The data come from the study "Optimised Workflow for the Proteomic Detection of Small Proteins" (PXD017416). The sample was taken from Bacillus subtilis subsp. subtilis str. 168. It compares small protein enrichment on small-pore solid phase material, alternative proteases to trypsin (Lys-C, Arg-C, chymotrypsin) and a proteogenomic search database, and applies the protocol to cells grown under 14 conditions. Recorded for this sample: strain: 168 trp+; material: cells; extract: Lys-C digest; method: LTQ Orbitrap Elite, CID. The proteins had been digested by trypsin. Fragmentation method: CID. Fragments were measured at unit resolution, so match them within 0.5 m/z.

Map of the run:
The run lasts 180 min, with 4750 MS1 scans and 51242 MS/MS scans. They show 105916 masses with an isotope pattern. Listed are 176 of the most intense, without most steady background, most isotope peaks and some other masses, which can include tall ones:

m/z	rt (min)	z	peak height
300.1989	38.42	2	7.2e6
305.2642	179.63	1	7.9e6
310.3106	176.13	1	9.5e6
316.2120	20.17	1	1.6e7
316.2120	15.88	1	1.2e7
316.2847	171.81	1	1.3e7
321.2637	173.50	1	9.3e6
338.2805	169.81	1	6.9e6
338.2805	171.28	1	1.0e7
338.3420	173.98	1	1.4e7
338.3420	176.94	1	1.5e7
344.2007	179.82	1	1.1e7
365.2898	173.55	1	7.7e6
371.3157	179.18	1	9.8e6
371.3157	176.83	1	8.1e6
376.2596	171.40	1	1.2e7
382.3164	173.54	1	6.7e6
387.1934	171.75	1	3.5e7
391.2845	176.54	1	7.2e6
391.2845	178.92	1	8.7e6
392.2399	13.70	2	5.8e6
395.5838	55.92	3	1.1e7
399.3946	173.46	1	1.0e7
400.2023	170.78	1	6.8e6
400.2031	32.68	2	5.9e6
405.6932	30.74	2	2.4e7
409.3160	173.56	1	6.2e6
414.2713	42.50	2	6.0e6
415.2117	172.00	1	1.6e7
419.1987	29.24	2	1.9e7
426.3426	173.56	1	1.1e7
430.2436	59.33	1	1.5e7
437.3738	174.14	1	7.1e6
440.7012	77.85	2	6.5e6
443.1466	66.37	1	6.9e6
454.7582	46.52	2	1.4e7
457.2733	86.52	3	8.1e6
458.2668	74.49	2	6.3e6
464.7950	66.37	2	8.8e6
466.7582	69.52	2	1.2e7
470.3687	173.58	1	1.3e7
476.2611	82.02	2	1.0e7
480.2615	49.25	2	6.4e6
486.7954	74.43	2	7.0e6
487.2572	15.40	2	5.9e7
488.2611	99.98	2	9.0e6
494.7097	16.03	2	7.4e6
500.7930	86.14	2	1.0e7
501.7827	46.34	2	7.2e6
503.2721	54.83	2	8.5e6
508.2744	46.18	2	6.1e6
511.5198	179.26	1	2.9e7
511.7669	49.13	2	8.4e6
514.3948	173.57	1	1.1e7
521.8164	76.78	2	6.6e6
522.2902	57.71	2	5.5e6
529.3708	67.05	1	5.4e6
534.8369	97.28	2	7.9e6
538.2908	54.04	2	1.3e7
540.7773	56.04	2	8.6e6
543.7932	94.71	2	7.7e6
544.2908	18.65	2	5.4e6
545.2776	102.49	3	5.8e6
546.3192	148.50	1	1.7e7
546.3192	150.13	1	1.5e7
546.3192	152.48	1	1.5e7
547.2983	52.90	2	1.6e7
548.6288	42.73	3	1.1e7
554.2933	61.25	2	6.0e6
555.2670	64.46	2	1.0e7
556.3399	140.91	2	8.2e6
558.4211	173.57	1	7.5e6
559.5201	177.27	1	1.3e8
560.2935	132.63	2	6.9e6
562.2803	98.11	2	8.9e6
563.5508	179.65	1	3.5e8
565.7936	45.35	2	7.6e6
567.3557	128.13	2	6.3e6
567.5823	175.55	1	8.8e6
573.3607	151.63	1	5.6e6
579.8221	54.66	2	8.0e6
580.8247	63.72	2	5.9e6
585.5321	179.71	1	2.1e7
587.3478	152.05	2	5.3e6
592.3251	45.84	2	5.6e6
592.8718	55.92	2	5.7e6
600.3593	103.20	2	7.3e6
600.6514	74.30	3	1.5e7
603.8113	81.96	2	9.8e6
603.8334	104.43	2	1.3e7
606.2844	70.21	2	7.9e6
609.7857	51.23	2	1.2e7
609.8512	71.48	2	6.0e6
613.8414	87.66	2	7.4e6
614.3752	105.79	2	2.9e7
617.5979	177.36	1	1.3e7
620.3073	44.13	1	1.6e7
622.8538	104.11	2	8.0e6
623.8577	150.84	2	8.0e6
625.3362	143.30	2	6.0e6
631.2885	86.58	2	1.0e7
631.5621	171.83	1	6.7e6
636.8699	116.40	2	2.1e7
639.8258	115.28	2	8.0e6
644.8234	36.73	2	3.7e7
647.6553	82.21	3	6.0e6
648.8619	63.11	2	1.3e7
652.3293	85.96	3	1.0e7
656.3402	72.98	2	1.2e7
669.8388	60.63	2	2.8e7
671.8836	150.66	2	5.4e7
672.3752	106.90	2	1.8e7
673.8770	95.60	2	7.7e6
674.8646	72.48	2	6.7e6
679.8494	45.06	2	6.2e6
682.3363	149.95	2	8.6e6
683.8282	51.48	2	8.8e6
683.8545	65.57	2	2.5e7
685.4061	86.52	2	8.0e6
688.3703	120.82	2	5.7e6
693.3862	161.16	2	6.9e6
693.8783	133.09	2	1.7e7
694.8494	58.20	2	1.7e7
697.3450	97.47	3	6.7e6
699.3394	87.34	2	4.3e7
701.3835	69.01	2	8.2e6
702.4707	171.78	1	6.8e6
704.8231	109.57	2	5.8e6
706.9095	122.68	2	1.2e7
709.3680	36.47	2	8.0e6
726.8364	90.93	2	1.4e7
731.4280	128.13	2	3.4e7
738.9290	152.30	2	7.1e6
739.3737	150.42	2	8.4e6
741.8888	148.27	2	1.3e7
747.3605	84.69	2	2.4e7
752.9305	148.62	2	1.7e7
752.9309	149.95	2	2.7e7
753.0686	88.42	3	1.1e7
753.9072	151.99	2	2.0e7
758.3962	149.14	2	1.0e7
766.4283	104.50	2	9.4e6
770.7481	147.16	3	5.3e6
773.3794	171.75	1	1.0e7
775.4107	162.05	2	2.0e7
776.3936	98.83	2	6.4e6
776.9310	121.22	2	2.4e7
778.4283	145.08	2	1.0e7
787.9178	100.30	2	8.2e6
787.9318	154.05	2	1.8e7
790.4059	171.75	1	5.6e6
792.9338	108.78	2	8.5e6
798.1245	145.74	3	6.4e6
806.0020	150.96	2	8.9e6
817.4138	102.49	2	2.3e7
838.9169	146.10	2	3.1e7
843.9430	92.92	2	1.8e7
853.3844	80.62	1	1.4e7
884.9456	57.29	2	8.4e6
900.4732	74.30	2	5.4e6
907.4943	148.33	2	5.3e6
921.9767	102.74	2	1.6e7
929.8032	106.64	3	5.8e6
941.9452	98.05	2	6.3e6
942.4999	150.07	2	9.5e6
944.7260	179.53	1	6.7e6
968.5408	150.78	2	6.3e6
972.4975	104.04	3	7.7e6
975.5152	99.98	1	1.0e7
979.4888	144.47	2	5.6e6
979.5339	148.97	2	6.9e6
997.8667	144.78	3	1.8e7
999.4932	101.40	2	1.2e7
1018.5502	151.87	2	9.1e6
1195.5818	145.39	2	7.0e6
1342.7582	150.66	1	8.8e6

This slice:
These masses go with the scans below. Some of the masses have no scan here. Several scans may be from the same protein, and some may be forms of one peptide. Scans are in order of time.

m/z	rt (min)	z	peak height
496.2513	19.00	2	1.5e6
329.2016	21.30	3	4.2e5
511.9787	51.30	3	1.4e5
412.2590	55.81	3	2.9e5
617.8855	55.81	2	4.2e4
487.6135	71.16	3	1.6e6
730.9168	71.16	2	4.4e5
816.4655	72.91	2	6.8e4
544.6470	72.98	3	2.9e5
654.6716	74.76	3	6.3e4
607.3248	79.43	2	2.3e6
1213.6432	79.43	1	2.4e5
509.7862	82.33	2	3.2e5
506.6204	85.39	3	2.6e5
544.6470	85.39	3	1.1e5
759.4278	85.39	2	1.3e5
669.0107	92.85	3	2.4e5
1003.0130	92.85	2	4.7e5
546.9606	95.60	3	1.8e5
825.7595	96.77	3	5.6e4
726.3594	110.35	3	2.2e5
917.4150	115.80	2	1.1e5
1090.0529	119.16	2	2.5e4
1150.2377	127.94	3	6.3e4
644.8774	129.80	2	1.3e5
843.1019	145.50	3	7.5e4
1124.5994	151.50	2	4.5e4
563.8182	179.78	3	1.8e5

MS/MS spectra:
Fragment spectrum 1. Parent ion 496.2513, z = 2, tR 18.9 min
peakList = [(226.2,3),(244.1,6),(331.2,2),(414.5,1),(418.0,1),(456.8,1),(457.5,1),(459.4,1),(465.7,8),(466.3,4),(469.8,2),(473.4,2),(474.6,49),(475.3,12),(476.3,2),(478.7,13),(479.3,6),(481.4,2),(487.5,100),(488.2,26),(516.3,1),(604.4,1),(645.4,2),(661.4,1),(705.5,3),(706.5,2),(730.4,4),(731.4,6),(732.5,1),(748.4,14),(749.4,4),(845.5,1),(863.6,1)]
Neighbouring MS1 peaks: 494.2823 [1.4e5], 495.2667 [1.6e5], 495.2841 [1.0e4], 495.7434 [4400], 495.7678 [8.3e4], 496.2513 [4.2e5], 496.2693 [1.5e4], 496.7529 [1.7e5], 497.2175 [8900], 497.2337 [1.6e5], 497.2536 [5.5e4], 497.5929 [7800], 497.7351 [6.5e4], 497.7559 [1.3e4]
Possible peptides:
  [Carbamyl]-FREQGSPK | fairly confident, 85%
Source protein: Ribosome hibernation promotion factor (yvyD, P28368)
Assigned peaks: 226.2 is y2-H2O; 244.1 is y2; 476.3 is b3; 487.5 is p-H2O 2+; 488.2 is p-NH3 2+; 604.4 is b4; 645.4 is y6; 661.4 is b5; 730.4 is b6-H2O; 731.4 is b6-NH3; 732.5 is b6-NH3 isotope; 748.4 is b6; 749.4 is b6 isotope; 845.5 is b7

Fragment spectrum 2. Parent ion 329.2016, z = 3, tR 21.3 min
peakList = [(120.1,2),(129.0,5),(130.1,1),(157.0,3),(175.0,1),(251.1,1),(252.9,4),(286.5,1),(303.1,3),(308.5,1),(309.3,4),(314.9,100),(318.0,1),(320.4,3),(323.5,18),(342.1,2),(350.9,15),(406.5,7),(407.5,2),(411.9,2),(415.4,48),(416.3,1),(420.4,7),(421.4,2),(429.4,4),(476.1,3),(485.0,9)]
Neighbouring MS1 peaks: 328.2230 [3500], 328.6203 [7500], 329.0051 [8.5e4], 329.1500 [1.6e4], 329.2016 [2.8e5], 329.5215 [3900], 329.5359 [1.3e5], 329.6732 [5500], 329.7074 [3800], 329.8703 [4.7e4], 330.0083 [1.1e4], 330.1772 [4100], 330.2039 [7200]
Possible peptides:
  [Carbamyl]-LERQIRK | fairly confident, 85%
Source protein: Ribosome hibernation promotion factor (yvyD, P28368)
Assigned peaks: 157.0 is b1; 303.1 is y2; 323.5 is p-H2O 3+; 350.9 is y5 2+; 415.4 is y6 2+; 420.4 is b6 2+

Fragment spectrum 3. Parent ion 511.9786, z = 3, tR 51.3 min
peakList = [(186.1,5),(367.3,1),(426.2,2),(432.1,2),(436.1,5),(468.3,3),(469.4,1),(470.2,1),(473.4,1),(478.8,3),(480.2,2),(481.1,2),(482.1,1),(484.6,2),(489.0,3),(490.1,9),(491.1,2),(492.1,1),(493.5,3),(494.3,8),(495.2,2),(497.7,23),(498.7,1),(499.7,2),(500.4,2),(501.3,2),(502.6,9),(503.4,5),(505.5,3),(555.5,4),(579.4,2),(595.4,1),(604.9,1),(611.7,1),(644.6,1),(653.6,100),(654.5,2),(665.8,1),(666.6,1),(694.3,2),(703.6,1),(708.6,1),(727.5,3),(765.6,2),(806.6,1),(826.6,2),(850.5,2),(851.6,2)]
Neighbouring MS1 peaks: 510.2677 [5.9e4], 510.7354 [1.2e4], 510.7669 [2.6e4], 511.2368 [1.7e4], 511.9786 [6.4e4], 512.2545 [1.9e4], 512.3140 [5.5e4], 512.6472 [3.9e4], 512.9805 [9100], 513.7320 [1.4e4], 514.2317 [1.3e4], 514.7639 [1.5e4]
Possible peptides:
  [Carbamyl]-GKPVVAIVGRPNVGK | leaning, 80%
  GK[Carbamyl]PVVAIVGRPNVGK | doubtful, 5%
These differ only in where the modification sits.
Source protein: GTPase Der (der, P50743)
Assigned peaks (first sequence): 186.1 is y2-H2O; 436.1 is y13 3+; 478.8 is y14 3+; 497.7 is y10-NH3 2+; 555.5 is y11 2+; 653.6 is y13 2+; 727.5 is y7; 826.6 is y8

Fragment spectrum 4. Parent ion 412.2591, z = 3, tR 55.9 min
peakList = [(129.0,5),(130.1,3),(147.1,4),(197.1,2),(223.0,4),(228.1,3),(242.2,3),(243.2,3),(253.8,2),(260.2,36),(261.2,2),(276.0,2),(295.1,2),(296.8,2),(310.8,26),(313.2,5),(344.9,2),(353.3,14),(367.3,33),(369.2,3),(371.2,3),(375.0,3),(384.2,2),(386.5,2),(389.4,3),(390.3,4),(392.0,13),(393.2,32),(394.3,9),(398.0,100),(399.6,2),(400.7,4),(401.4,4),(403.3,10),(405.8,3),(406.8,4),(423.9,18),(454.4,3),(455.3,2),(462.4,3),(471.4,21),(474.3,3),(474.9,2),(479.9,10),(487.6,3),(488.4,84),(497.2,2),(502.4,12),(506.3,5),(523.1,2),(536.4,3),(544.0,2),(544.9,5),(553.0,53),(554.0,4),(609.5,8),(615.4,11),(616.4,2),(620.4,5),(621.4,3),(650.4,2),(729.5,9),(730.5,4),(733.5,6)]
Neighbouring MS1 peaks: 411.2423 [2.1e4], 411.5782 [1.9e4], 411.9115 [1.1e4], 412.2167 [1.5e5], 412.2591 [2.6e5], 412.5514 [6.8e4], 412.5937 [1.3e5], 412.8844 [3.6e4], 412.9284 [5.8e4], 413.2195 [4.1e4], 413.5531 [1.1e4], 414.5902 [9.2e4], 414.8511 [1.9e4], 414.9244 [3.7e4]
Possible peptides:
  RVHINILEIK | confident, 99%
Source protein: Small ribosomal subunit protein uS3 (rpsC, P21465)
Assigned peaks: 147.1 is y1; 242.2 is y2-H2O; 260.2 is y2; 310.8 is b5 2+; 367.3 is b6 2+; 371.2 is y3-H2O; 389.4 is y3; 393.2 is b3; 394.3 is b3 isotope; 423.9 is b7 2+; 488.4 is b8 2+; 502.4 is y4; 506.3 is b4; 544.9 is b9 2+; 615.4 is y5; 616.4 is y5 isotope; 620.4 is b5; 621.4 is b5 isotope; 729.5 is y6; 730.5 is y6 isotope; 733.5 is b6

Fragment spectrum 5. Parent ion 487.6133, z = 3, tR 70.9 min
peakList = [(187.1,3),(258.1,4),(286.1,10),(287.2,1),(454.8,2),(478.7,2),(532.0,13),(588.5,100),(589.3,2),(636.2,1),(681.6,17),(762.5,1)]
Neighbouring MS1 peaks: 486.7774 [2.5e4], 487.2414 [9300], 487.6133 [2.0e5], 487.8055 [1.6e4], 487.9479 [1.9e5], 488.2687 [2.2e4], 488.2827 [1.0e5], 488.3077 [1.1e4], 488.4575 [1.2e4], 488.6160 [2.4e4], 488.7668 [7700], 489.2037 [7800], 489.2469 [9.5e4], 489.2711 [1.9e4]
Possible peptides:
  VWIYRGEVLPTK | fairly confident, 90%
Source protein: Small ribosomal subunit protein uS3 (rpsC, P21465)
Assigned peaks: 258.1 is a2; 286.1 is b2; 454.8 is y11 3+; 532.0 is y9 2+; 588.5 is y10 2+; 681.6 is y11 2+

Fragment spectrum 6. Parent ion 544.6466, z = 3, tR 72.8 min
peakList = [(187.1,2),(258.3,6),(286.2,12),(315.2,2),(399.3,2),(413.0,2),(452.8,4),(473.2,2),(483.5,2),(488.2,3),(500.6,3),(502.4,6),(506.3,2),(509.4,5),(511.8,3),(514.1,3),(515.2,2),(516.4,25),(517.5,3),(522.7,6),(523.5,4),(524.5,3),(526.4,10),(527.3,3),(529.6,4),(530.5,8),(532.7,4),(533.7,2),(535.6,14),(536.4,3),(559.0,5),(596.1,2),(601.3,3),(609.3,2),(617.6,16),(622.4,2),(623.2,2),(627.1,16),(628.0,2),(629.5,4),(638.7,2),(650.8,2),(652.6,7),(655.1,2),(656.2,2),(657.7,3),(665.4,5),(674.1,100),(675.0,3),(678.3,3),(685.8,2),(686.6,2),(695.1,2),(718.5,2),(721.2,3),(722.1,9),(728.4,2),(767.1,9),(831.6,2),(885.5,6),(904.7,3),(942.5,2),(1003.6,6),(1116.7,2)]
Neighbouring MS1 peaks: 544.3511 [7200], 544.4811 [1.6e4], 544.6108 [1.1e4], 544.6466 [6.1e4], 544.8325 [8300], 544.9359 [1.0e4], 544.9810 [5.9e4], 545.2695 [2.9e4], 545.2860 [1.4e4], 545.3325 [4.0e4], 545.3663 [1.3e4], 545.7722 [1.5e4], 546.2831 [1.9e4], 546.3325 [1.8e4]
Relative to scan 5, the neutral mass is about 171.10 Da heavier. Shared peaks include that scan's b2. Shifted by that mass, divided by the ion's charge: scan 5's y9 2+ to 617.6 (y10 2+ here), y10 2+ to 674.1 (y11 2+ here), y11 2+ to 767.1 (y12 2+ here).
Possible peptides:
  VWIYRGEVLPTK[Carbamyl]K | tentative, 55%
  VWIYRGEVLPTKK[Carbamyl] | doubtful, 30%
These differ only in where the modification sits.
Source protein: Small ribosomal subunit protein uS3 (rpsC, P21465)
Assigned peaks (first sequence): 258.3 is a2; 286.2 is b2; 452.8 is b7 2+; 502.4 is b8 2+; 516.4 is y4; 517.5 is y4 isotope; 535.6 is y9 2+; 559.0 is b9 2+; 617.6 is y10 2+; 629.5 is y5; 674.1 is y11 2+; 728.4 is y6; 767.1 is y12 2+; 904.7 is b7; 1003.6 is b8; 1116.7 is b9

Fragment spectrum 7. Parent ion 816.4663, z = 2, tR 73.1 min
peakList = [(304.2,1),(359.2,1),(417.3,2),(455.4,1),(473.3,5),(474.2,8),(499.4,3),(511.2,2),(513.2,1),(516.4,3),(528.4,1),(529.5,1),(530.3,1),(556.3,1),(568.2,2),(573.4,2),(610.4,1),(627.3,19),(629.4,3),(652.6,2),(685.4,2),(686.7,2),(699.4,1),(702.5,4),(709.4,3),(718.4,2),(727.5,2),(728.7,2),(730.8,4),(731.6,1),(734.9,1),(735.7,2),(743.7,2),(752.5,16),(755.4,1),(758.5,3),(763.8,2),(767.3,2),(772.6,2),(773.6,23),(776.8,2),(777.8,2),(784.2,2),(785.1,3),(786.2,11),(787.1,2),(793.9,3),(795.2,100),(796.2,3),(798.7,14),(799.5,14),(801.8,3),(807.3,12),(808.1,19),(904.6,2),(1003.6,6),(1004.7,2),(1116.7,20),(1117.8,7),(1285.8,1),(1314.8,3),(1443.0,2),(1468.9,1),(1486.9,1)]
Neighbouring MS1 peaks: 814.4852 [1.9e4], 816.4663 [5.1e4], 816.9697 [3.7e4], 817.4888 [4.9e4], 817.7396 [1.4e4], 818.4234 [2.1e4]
Possible peptides:
  VWIYRGEVLPTK[Carbamyl]K | leaning, 75%
  VWIYRGEVLPTKK[Carbamyl] | doubtful, 10%
These differ only in where the modification sits.
Source protein: Small ribosomal subunit protein uS3 (rpsC, P21465)
Assigned peaks (first sequence): 499.4 is y4-NH3; 516.4 is y4; 629.4 is y5; 743.7 is b12 2+; 758.5 is b6-NH3; 807.3 is p-H2O 2+; 1003.6 is b8; 1004.7 is b8 isotope; 1116.7 is b9; 1117.8 is b9 isotope; 1314.8 is b11

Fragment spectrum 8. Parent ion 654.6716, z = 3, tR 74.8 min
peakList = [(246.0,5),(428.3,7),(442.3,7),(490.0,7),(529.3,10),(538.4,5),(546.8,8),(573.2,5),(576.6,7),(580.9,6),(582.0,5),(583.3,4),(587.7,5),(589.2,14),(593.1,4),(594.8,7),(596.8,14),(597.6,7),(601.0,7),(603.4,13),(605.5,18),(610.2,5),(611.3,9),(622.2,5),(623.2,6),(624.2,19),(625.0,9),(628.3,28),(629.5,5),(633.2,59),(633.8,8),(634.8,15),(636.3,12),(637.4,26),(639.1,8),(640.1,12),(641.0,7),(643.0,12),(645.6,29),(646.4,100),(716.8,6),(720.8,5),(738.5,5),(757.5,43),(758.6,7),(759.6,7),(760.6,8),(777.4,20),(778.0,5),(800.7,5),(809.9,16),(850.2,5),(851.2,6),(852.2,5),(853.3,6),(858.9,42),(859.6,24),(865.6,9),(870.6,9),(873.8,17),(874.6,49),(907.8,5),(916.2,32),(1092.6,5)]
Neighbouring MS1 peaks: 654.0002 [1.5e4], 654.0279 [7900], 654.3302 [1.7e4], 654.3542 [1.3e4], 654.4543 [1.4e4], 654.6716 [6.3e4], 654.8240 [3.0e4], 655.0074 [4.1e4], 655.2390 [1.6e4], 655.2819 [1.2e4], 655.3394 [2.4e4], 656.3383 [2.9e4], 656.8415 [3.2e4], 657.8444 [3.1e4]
Possible peptides:
  MNYNIRGENIEVTPALK | fairly confident, 90%
Source protein: Ribosome hibernation promotion factor (yvyD, P28368)
Assigned peaks: 246.0 is b2; 428.3 is y4; 490.0 is b8 2+; 529.3 is y5; 546.8 is b9 2+; 603.4 is b10 2+; 611.3 is y16 3+ or y6-NH3; 628.3 is y6; 629.5 is y6 isotope; 636.3 is b5; 757.5 is y7; 758.6 is y7 isotope; 777.4 is y14 2+; 858.9 is y15 2+; 870.6 is y8; 916.2 is y16 2+; 1092.6 is b9

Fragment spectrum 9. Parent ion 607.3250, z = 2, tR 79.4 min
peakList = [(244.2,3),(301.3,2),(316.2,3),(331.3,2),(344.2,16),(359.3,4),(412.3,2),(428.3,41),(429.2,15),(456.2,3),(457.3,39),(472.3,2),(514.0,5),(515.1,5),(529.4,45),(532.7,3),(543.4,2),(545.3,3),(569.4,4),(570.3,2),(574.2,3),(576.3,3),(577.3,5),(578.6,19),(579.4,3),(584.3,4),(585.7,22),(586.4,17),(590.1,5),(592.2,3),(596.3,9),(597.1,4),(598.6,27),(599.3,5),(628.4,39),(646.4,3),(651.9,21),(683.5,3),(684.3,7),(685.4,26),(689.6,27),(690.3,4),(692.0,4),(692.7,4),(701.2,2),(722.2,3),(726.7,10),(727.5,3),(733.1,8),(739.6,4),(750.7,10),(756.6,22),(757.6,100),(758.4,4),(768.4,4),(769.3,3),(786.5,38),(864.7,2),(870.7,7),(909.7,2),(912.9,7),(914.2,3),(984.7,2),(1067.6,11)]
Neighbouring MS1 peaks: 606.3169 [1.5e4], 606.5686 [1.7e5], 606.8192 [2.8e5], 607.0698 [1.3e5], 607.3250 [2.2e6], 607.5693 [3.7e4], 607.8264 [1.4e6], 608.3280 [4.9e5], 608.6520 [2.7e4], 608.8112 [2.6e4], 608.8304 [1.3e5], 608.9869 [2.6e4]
Against scan 8, the neutral mass is about 748.36 Da lighter. Shared peaks include scan 8's y4, y5, y6, y7 and y8. Moved by the same mass: that scan's b9 to 344.2 (b3 here).
Possible peptides:
  [Carbamyl]-GENIEVTPALK | fairly confident, 90%
Source protein: Ribosome hibernation promotion factor (yvyD, P28368)
Assigned peaks: 316.2 is a3; 331.3 is y3; 344.2 is b3; 428.3 is y4; 457.3 is b4; 529.4 is y5; 598.6 is p-H2O 2+; 628.4 is y6; 685.4 is b6; 739.6 is y7-H2O; 757.6 is y7; 768.4 is b7-H2O; 786.5 is b7; 870.7 is y8; 984.7 is y9; 1067.6 is b10

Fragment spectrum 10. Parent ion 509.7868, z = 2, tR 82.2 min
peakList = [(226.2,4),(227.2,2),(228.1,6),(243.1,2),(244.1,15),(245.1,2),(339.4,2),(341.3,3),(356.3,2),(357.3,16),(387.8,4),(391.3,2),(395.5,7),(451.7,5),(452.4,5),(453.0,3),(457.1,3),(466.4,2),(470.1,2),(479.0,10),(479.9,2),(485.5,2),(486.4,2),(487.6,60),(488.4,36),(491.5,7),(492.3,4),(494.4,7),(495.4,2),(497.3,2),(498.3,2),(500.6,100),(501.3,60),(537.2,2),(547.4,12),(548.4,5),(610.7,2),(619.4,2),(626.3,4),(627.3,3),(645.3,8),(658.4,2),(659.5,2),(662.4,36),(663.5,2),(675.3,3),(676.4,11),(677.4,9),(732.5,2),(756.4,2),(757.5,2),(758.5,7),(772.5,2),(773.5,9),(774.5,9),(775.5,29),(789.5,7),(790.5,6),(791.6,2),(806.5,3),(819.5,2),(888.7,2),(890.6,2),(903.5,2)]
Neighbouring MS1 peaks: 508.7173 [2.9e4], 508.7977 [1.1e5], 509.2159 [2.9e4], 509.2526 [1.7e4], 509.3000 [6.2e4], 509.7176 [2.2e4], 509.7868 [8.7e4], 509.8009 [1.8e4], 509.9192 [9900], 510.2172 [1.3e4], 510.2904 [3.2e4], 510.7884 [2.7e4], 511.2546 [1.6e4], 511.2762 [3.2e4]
Possible peptides:
  [Carbamyl]-RLSFDLPK | leaning, 80%
Source protein: DNA-entry nuclease inhibitor (nin, P12669), if the peptide is right
Assigned peaks: 226.2 is y2-H2O; 244.1 is y2; 339.4 is y3-H2O; 357.3 is y3; 500.6 is p-H2O 2+; 547.4 is b4; 548.4 is b4 isotope; 619.4 is y5; 645.3 is b5-NH3; 662.4 is b5; 663.5 is b5 isotope; 758.5 is b6-NH3; 775.5 is b6

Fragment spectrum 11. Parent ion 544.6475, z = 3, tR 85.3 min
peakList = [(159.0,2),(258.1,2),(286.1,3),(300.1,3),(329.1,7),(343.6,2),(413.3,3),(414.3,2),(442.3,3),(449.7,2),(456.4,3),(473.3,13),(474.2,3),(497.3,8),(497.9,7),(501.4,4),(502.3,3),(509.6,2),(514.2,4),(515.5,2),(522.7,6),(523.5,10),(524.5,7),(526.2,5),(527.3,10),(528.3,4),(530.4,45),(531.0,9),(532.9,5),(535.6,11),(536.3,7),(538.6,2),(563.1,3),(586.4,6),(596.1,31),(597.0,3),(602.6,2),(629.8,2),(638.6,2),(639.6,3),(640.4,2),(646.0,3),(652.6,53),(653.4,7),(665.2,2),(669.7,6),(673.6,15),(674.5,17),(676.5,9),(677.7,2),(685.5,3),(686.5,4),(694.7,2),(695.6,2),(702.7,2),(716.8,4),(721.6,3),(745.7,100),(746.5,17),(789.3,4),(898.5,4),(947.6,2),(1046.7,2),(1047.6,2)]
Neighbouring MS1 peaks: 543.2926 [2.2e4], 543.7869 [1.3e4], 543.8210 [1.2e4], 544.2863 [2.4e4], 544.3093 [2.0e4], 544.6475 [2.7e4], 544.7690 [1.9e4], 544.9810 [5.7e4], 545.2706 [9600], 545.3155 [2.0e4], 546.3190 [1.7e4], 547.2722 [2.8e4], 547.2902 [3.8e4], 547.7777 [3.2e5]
Possible peptides:
  [Carbamyl]-VWIYRGEVLPTKK | leaning, 80%
Source protein: Small ribosomal subunit protein uS3 (rpsC, P21465), if the peptide is right
Assigned peaks: 159.0 is immonium W; 258.1 is y2-NH3; 329.1 is b2; 442.3 is b3; 473.3 is y4; 523.5 is b8 2+; 586.4 is y5; 596.1 is y10 2+; 652.6 is y11 2+; 685.5 is y6; 745.7 is y12 2+; 947.6 is b7; 1046.7 is b8

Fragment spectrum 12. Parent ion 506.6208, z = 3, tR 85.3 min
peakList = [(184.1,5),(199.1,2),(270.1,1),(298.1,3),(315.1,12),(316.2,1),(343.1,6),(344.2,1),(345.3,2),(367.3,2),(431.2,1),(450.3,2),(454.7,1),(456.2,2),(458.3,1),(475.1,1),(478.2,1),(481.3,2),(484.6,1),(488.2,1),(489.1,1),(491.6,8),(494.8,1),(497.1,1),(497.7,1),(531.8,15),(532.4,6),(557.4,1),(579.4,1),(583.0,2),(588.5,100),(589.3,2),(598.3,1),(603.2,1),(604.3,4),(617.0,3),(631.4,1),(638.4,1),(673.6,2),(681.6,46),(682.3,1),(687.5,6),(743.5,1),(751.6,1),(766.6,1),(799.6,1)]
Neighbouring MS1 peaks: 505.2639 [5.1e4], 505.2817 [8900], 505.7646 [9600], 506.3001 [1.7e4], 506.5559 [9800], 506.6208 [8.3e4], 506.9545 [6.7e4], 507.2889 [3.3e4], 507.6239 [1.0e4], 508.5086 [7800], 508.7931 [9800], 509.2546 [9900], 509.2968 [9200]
Relative to scan 5, the neutral mass is about 57.02 Da heavier. The peaks in common include scan 5's y9 2+, y10 2+ and y11 2+. Shifted by that mass: that scan's b2 to 343.1.
Possible peptides:
  [Carbamidomethyl]-VWIYRGEVLPTK | fairly confident, 85%
Source protein: Small ribosomal subunit protein uS3 (rpsC, P21465)
Assigned peaks: 315.1 is a2; 343.1 is b2; 450.3 is y8 2+; 456.2 is b3; 531.8 is y9 2+; 588.5 is y10 2+; 681.6 is y11 2+

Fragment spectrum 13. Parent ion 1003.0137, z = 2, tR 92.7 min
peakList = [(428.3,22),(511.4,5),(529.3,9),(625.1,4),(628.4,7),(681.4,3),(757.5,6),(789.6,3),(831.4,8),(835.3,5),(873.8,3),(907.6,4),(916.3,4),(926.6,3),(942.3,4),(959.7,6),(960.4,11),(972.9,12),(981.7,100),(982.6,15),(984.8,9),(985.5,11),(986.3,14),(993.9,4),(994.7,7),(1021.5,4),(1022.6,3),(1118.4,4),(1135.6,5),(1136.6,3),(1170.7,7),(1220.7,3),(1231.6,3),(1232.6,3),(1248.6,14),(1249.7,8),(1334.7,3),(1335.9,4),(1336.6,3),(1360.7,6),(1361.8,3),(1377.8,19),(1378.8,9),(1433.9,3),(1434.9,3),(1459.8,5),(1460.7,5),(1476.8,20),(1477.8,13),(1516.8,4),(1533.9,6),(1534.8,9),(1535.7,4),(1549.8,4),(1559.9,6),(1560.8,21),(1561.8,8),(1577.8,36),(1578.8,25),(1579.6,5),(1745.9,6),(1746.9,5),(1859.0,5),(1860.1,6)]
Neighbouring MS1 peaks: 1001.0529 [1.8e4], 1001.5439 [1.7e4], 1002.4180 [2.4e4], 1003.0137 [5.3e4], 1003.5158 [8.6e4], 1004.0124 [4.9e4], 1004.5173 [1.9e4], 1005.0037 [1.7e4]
Relative to scan 8, this peptide measures about 43.02 Da heavier. Recurring here: that scan's y4, y5, y6 and y7. Moved by the same mass: that scan's b9 to 1135.6.
Possible peptides:
  [Carbamyl]-MNYNIRGENIEVTPALK | fairly confident, 85%
Source protein: Ribosome hibernation promotion factor (yvyD, P28368)
Assigned peaks: 428.3 is y4; 529.3 is y5; 628.4 is y6; 757.5 is y7; 835.3 is b6; 984.8 is y9; 1021.5 is b8; 1022.6 is b8 isotope; 1118.4 is b9-NH3; 1135.6 is b9; 1136.6 is b9 isotope; 1170.7 is y11; 1231.6 is b10-NH3; 1248.6 is b10; 1249.7 is b10 isotope; 1360.7 is b11-NH3; 1361.8 is b11-NH3 isotope; 1377.8 is b11; 1378.8 is b11 isotope; 1459.8 is b12-NH3; 1460.7 is b12-NH3 isotope; 1476.8 is b12; 1477.8 is b12 isotope; 1549.8 is a13; 1559.9 is b13-H2O; 1560.8 is b13-NH3; 1561.8 is b13-NH3 isotope; 1577.8 is b13; 1578.8 is b13 isotope; 1745.9 is b15; 1746.9 is b15 isotope; 1859.0 is b16; 1860.1 is b16 isotope

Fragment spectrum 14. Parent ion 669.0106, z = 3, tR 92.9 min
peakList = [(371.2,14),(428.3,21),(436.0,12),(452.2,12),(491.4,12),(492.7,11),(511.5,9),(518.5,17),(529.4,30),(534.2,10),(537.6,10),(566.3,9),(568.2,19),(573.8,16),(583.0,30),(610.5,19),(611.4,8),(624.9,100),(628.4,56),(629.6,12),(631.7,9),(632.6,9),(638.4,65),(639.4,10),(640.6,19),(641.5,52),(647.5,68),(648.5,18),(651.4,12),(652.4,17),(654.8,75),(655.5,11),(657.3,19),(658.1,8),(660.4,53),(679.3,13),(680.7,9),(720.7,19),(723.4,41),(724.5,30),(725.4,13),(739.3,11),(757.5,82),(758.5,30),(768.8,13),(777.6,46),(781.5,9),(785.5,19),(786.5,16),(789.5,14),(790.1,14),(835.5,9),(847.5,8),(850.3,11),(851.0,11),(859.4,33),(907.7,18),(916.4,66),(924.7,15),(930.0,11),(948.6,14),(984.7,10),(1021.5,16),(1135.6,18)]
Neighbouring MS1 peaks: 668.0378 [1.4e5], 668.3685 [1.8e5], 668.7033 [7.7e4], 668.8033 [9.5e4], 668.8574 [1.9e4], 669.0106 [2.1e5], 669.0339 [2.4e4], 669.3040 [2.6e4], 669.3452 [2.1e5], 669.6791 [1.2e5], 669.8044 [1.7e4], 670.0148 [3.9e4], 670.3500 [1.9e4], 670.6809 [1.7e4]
The same neutral mass as scan 13, in a different charge state and at about the same time. Shared peaks include that scan's b6, b8, b9, y4, y5, y6, y7 and y9.
Possible peptides:
  [Carbamyl]-MNYNIRGENIEVTPALK | fairly confident, 85%
Source protein: Ribosome hibernation promotion factor (yvyD, P28368)
Assigned peaks: 428.3 is y4; 436.0 is y8 2+; 452.2 is b3; 511.5 is b8 2+; 529.4 is y5; 566.3 is b4; 568.2 is b9 2+; 610.5 is y6-H2O; 611.4 is y6-H2O isotope; 624.9 is b10 2+; 628.4 is y6; 679.3 is b5; 720.7 is y13 2+; 757.5 is y7; 758.5 is y7 isotope; 777.6 is y14 2+; 789.5 is b13 2+; 835.5 is b6; 859.4 is y15 2+; 916.4 is y16 2+; 930.0 is b16 2+; 984.7 is y9; 1021.5 is b8; 1135.6 is b9

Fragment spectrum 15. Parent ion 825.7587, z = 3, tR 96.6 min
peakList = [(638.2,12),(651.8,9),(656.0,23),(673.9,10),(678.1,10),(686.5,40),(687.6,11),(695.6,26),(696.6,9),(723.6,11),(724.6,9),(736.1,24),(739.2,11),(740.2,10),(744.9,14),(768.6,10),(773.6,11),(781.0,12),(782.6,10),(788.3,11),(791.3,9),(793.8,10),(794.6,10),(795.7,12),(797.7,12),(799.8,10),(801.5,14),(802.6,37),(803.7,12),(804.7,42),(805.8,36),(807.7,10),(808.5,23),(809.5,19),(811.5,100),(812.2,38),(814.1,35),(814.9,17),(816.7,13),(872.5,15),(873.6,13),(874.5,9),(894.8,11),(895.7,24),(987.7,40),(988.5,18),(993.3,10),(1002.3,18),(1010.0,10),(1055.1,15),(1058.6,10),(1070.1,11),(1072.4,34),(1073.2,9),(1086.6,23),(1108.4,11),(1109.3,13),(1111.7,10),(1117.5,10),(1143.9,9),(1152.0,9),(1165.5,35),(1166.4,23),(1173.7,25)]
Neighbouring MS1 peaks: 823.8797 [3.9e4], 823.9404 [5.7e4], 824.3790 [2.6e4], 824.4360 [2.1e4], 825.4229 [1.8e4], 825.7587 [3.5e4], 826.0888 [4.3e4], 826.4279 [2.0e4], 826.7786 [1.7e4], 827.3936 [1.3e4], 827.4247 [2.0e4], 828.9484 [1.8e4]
Possible peptides:
  [Carbamyl]-IGKLERYFDHSVDADVNVNLK | tentative, 45%
  IGK[Carbamyl]LERYFDHSVDADVNVNLK | doubtful, 20%
These differ only in where the modification sits.
Source protein: Ribosome hibernation promotion factor (yvyD, P28368), if the peptide is right
Assigned peaks (first sequence): 656.0 is y12 2+; 686.5 is y6; 687.6 is y6 isotope; 695.6 is b11 2+; 744.9 is b12 2+; 801.5 is y7; 802.6 is b13 2+; 872.5 is y8; 895.7 is b15 2+; 987.7 is y9; 988.5 is y9 isotope; 1086.6 is y10; 1173.7 is y11

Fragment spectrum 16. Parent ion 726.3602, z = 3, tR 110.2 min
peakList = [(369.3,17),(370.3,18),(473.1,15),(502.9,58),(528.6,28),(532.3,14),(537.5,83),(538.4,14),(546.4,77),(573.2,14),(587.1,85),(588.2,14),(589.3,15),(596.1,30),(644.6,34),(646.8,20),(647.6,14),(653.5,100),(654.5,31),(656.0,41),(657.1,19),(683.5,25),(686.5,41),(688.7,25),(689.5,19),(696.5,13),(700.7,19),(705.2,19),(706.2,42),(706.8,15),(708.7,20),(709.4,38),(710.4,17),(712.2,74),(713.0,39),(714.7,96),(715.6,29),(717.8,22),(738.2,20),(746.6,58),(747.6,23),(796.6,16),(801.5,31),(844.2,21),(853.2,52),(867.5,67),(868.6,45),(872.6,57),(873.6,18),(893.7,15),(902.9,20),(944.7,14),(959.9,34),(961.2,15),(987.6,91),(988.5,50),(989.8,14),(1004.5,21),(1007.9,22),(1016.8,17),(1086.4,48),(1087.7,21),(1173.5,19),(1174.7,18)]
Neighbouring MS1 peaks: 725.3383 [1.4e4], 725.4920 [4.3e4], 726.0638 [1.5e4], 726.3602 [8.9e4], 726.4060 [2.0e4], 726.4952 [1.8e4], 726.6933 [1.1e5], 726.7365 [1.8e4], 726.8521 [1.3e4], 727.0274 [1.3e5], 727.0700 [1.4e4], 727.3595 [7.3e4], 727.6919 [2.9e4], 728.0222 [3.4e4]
Possible peptides:
  [Carbamyl]-LERYFDHSVDADVNVNLK | leaning, 75%
Source protein: Ribosome hibernation promotion factor (yvyD, P28368), if the peptide is right
Assigned peaks: 502.9 is b7 2+; 546.4 is b8 2+; 596.1 is b9 2+; 653.5 is b10 2+; 656.0 is y12 2+; 686.5 is y6; 746.6 is b12 2+; 801.5 is y7; 853.2 is b14 2+; 867.5 is b6; 872.6 is y8; 873.6 is y8 isotope; 893.7 is b15-H2O 2+; 959.9 is b16 2+; 987.6 is y9; 988.5 is y9 isotope; 1004.5 is b7

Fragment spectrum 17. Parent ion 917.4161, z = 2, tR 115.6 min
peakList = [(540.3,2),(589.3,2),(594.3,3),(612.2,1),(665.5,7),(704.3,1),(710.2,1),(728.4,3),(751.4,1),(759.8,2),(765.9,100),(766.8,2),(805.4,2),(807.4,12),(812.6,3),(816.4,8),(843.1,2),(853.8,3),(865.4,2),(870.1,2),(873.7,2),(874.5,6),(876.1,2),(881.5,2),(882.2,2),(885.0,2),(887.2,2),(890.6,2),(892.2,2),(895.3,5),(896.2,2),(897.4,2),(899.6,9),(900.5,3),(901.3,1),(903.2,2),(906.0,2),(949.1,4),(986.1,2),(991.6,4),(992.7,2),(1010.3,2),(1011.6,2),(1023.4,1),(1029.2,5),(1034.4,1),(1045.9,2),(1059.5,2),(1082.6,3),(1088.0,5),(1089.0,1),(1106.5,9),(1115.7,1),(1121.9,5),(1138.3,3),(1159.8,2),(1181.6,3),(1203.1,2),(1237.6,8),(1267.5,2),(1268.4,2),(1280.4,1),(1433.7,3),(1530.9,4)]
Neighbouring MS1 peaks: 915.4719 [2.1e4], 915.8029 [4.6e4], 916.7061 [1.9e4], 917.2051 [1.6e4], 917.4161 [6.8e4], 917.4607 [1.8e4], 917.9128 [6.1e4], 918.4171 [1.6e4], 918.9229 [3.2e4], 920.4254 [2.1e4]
Possible peptides:
  DSTPPVMDWTDEAIEK | confident, 99%
Source protein: DNA-entry nuclease inhibitor (nin, P12669)
Assigned peaks: 589.3 is y5; 728.4 is b7; 765.9 is y13 2+; 805.4 is y7; 807.4 is y14-H2O 2+; 816.4 is y14 2+; 991.6 is y8; 992.7 is y8 isotope; 1106.5 is y9; 1237.6 is y10; 1433.7 is y12; 1530.9 is y13

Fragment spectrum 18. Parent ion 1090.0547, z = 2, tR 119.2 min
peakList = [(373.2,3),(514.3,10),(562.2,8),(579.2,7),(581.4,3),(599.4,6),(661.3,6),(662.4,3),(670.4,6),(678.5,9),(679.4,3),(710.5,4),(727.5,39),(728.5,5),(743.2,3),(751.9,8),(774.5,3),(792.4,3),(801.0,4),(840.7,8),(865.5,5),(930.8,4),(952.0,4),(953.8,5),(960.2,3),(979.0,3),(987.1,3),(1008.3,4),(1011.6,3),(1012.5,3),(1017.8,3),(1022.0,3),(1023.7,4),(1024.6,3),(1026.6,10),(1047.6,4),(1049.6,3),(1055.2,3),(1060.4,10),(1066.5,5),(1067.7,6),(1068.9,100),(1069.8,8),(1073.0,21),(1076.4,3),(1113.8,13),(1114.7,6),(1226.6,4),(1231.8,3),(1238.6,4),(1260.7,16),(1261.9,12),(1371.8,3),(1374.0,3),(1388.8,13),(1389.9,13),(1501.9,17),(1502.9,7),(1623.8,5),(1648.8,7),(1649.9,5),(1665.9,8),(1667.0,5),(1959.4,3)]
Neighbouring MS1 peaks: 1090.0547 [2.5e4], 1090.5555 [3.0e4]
Possible peptides:
  [Carbamyl]-YNEEVIQFC[Carbamidomethyl]LIGRPNVGK | leaning, 80%
Source protein: GTPase Der (der, P50743), if the peptide is right
Assigned peaks: 514.3 is y5; 562.2 is b4-NH3; 579.2 is b4; 661.3 is b5-NH3; 662.4 is b5-NH3 isotope; 670.4 is y6; 678.5 is b5; 679.4 is b5 isotope; 710.5 is y7-NH3; 727.5 is y7; 728.5 is y7 isotope; 751.9 is y13 2+; 774.5 is b6-NH3; 801.0 is y14 2+; 840.7 is y8; 865.5 is y15 2+; 953.8 is y9; 987.1 is y17 2+; 1049.6 is b8-NH3; 1066.5 is b8; 1113.8 is y10; 1114.7 is y10 isotope; 1226.6 is b9; 1260.7 is y11; 1261.9 is y11 isotope; 1371.8 is y12-NH3; 1388.8 is y12; 1389.9 is y12 isotope; 1501.9 is y13; 1502.9 is y13 isotope; 1648.8 is b13-NH3; 1649.9 is b13-NH3 isotope; 1665.9 is b13; 1667.0 is b13 isotope

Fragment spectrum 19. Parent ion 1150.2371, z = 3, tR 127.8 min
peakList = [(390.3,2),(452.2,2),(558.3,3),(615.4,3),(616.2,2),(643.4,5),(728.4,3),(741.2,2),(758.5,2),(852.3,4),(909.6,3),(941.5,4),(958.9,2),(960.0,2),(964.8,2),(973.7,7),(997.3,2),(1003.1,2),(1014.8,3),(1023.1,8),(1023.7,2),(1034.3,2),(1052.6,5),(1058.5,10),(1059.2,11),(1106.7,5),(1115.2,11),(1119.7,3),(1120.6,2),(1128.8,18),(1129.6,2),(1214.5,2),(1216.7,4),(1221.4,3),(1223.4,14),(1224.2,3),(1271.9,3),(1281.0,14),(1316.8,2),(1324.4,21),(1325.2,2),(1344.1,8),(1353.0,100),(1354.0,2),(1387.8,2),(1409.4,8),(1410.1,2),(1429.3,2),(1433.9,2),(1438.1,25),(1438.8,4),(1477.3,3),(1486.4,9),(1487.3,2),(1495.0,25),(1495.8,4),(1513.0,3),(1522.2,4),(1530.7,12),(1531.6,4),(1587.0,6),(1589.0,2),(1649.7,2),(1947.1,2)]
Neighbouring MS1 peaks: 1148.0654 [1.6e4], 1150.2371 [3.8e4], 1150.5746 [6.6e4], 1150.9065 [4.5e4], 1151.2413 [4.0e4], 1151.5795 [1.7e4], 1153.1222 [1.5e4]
Possible peptides:
  YLLANGLGSDTDIAVQDDIEEEESLDIVRQK | confident, 99%
Source protein: Ribosome hibernation promotion factor (yvyD, P28368)
Assigned peaks: 390.3 is b3; 558.3 is b5-NH3; 615.4 is b6-NH3; 643.4 is y5; 728.4 is b7-NH3; 758.5 is y6; 909.6 is y15 2+; 941.5 is y8-NH3; 958.9 is y26 3+; 973.7 is y16 2+; 1023.1 is y17 2+; 1058.5 is y18 2+ or y29 3+; 1115.2 is y19 2+; 1216.7 is y10; 1223.4 is y21 2+; 1281.0 is y22 2+ or b24-H2O 2+; 1316.8 is b13-NH3; 1324.4 is y23 2+; 1353.0 is y24 2+; 1387.8 is b14-NH3; 1409.4 is y25 2+; 1438.1 is y26 2+; 1495.0 is y27 2+; 1530.7 is y28 2+; 1587.0 is y29 2+

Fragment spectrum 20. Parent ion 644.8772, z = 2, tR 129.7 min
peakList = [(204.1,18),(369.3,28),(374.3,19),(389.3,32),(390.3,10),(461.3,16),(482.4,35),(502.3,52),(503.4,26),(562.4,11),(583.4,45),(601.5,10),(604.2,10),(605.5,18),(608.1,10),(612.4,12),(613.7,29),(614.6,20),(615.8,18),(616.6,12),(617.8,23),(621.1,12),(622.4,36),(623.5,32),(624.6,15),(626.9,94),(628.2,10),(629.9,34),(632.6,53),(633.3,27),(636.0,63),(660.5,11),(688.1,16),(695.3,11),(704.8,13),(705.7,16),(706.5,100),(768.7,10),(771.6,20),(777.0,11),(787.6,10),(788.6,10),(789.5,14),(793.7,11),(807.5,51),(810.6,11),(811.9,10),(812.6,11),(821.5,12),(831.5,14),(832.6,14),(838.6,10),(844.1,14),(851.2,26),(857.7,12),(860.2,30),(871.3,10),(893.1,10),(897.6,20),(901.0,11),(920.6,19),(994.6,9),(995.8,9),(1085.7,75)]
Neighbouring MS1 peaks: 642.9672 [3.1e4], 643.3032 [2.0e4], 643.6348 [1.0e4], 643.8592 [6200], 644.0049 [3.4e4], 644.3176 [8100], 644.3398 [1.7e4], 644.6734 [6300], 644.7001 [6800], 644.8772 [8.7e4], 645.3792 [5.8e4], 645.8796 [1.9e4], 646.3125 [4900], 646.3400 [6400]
Possible peptides:
  [Carbamyl]-LVLITGSTSGIGK | fairly confident, 85%
Source protein: Uncharacterized oxidoreductase YvrD (yvrD, O34782)
Assigned peaks: 204.1 is y2; 369.3 is b3; 374.3 is y4; 461.3 is y5; 482.4 is b4; 562.4 is y6; 583.4 is b5; 622.4 is b6-H2O; 636.0 is p-H2O 2+; 706.5 is y8; 789.5 is y9-H2O; 807.5 is y9; 810.6 is b8-H2O; 897.6 is b9-H2O; 920.6 is y10; 1085.7 is b11

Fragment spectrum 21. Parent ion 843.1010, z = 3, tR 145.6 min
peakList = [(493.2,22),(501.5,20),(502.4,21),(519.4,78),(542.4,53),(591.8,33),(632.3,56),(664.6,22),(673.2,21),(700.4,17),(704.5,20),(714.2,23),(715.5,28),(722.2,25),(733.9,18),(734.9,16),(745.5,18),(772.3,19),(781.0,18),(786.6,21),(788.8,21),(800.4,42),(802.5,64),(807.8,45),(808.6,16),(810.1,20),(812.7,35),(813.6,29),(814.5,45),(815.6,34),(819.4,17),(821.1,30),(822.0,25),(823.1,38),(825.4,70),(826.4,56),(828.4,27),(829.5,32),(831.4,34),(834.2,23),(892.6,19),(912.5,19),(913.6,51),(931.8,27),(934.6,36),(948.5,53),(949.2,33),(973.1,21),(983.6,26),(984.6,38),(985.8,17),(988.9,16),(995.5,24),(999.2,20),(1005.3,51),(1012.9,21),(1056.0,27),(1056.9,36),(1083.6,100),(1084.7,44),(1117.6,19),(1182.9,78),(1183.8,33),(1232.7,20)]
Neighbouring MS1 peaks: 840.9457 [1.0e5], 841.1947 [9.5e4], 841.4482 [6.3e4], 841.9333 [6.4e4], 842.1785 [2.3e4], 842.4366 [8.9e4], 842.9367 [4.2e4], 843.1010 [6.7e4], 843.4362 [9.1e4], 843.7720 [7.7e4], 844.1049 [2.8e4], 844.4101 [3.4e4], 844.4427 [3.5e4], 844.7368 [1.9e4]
Possible peptides:
  [Carbamyl]-AIDRSEVVAVVLDGEEGIIEQDK | leaning, 65%
Source protein: GTPase Der (der, P50743), if the peptide is right
Assigned peaks: 502.4 is y4-NH3; 519.4 is y4; 542.4 is b10 2+; 591.8 is b11 2+; 632.3 is y5; 715.5 is b6; 745.5 is y6; 802.5 is y7; 807.8 is y15 2+; 814.5 is b7; 913.6 is b8; 948.5 is b18 2+; 984.6 is b9; 985.8 is b9 isotope; 1005.3 is b19 2+; 1083.6 is b10; 1084.7 is b10 isotope; 1117.6 is y10; 1232.7 is y11

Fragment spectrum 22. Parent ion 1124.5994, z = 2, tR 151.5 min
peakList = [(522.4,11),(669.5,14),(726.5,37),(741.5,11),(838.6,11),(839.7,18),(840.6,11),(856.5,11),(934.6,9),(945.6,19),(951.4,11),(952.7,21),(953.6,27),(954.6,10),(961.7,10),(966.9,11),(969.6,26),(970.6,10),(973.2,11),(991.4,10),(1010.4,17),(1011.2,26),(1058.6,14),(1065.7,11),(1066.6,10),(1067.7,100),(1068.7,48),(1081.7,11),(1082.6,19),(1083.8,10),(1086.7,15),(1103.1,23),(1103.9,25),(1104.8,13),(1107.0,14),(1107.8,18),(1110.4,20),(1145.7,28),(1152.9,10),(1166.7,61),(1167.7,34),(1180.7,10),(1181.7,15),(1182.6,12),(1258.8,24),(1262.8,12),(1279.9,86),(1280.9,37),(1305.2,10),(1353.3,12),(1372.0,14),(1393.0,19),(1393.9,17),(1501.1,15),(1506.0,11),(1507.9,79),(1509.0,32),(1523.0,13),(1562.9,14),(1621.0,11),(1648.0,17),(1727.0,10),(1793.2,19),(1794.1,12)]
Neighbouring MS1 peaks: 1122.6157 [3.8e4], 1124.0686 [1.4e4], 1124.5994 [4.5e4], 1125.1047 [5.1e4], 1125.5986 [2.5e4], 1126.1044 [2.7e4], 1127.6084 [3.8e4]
Possible peptides:
  VNEIGDIDILVNNLGFFEVK | confident, 99%
Source protein: Uncharacterized oxidoreductase YvrD (yvrD, O34782)
Assigned peaks: 522.4 is y4; 669.5 is y5; 726.5 is y6; 741.5 is b7; 838.6 is b8-H2O; 839.7 is y7; 840.6 is y7 isotope; 856.5 is b8; 953.6 is y8; 954.6 is y8 isotope; 969.6 is b9; 970.6 is b9 isotope; 1065.7 is b10-NH3; 1067.7 is y9; 1068.7 is y9 isotope; 1082.6 is b10; 1083.8 is b10 isotope; 1166.7 is y10; 1167.7 is y10 isotope; 1181.7 is b11; 1182.6 is b11 isotope; 1279.9 is y11; 1280.9 is y11 isotope; 1393.0 is y12; 1393.9 is y12 isotope; 1507.9 is y13; 1509.0 is y13 isotope; 1523.0 is b14; 1562.9 is b15-NH3; 1621.0 is y14; 1727.0 is b16; 1793.2 is y16; 1794.1 is y16 isotope

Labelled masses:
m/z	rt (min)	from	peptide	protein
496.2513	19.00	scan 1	[Carbamyl]-FREQGSPK	yvyD
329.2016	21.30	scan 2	[Carbamyl]-LERQIRK	yvyD
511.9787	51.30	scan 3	[Carbamyl]-GKPVVAIVGRPNVGK (site uncertain)	der
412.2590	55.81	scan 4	RVHINILEIK	rpsC
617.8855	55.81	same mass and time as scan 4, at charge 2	RVHINILEIK	rpsC
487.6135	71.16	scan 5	VWIYRGEVLPTK	rpsC
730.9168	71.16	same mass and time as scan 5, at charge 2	VWIYRGEVLPTK	rpsC
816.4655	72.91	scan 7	VWIYRGEVLPTK[Carbamyl]K (site uncertain)	rpsC
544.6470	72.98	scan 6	VWIYRGEVLPTK[Carbamyl]K (site uncertain)	rpsC
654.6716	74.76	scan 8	MNYNIRGENIEVTPALK	yvyD
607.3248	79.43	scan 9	[Carbamyl]-GENIEVTPALK	yvyD
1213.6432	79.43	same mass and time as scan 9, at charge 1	[Carbamyl]-GENIEVTPALK	yvyD
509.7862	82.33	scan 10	[Carbamyl]-RLSFDLPK (uncertain)	nin, if the peptide is right
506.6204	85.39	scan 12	[Carbamidomethyl]-VWIYRGEVLPTK	rpsC
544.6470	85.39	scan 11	[Carbamyl]-VWIYRGEVLPTKK (uncertain)	rpsC, if the peptide is right
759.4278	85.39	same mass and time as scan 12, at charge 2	[Carbamidomethyl]-VWIYRGEVLPTK	rpsC
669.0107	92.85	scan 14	[Carbamyl]-MNYNIRGENIEVTPALK	yvyD
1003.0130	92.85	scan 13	[Carbamyl]-MNYNIRGENIEVTPALK	yvyD
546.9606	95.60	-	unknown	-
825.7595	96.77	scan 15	[Carbamyl]-IGKLERYFDHSVDADVNVNLK (only a guess)	yvyD, if the peptide is right
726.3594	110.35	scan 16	[Carbamyl]-LERYFDHSVDADVNVNLK (uncertain)	yvyD, if the peptide is right
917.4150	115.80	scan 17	DSTPPVMDWTDEAIEK	nin
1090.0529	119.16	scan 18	[Carbamyl]-YNEEVIQFC[Carbamidomethyl]LIGRPNVGK (uncertain)	der, if the peptide is right
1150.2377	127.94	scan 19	YLLANGLGSDTDIAVQDDIEEEESLDIVRQK	yvyD
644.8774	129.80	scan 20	[Carbamyl]-LVLITGSTSGIGK	yvrD
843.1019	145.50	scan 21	[Carbamyl]-AIDRSEVVAVVLDGEEGIIEQDK (uncertain)	der, if the peptide is right
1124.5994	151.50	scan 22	VNEIGDIDILVNNLGFFEVK	yvrD
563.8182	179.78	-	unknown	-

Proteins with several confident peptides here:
- Scans 1, 2, 8, 9, 13, 14 and 19: 5 peptides of Ribosome hibernation promotion factor (yvyD, P28368). These scans cover residues 1-17, 84-90 and 99-137 of its 189 residues. Scans 15 and 16 may belong here too.
- Scans 4, 5, 6, 7 and 12: 3 peptides of Small ribosomal subunit protein uS3 (rpsC, P21465). These scans cover residues 97-106 and 199-211 of its 218 residues. Scan 11 may belong here too.
- Scans 20 and 22: 2 peptides of Uncharacterized oxidoreductase YvrD (yvrD, O34782). These scans cover residues 9-21 and 77-96 of its 263 residues.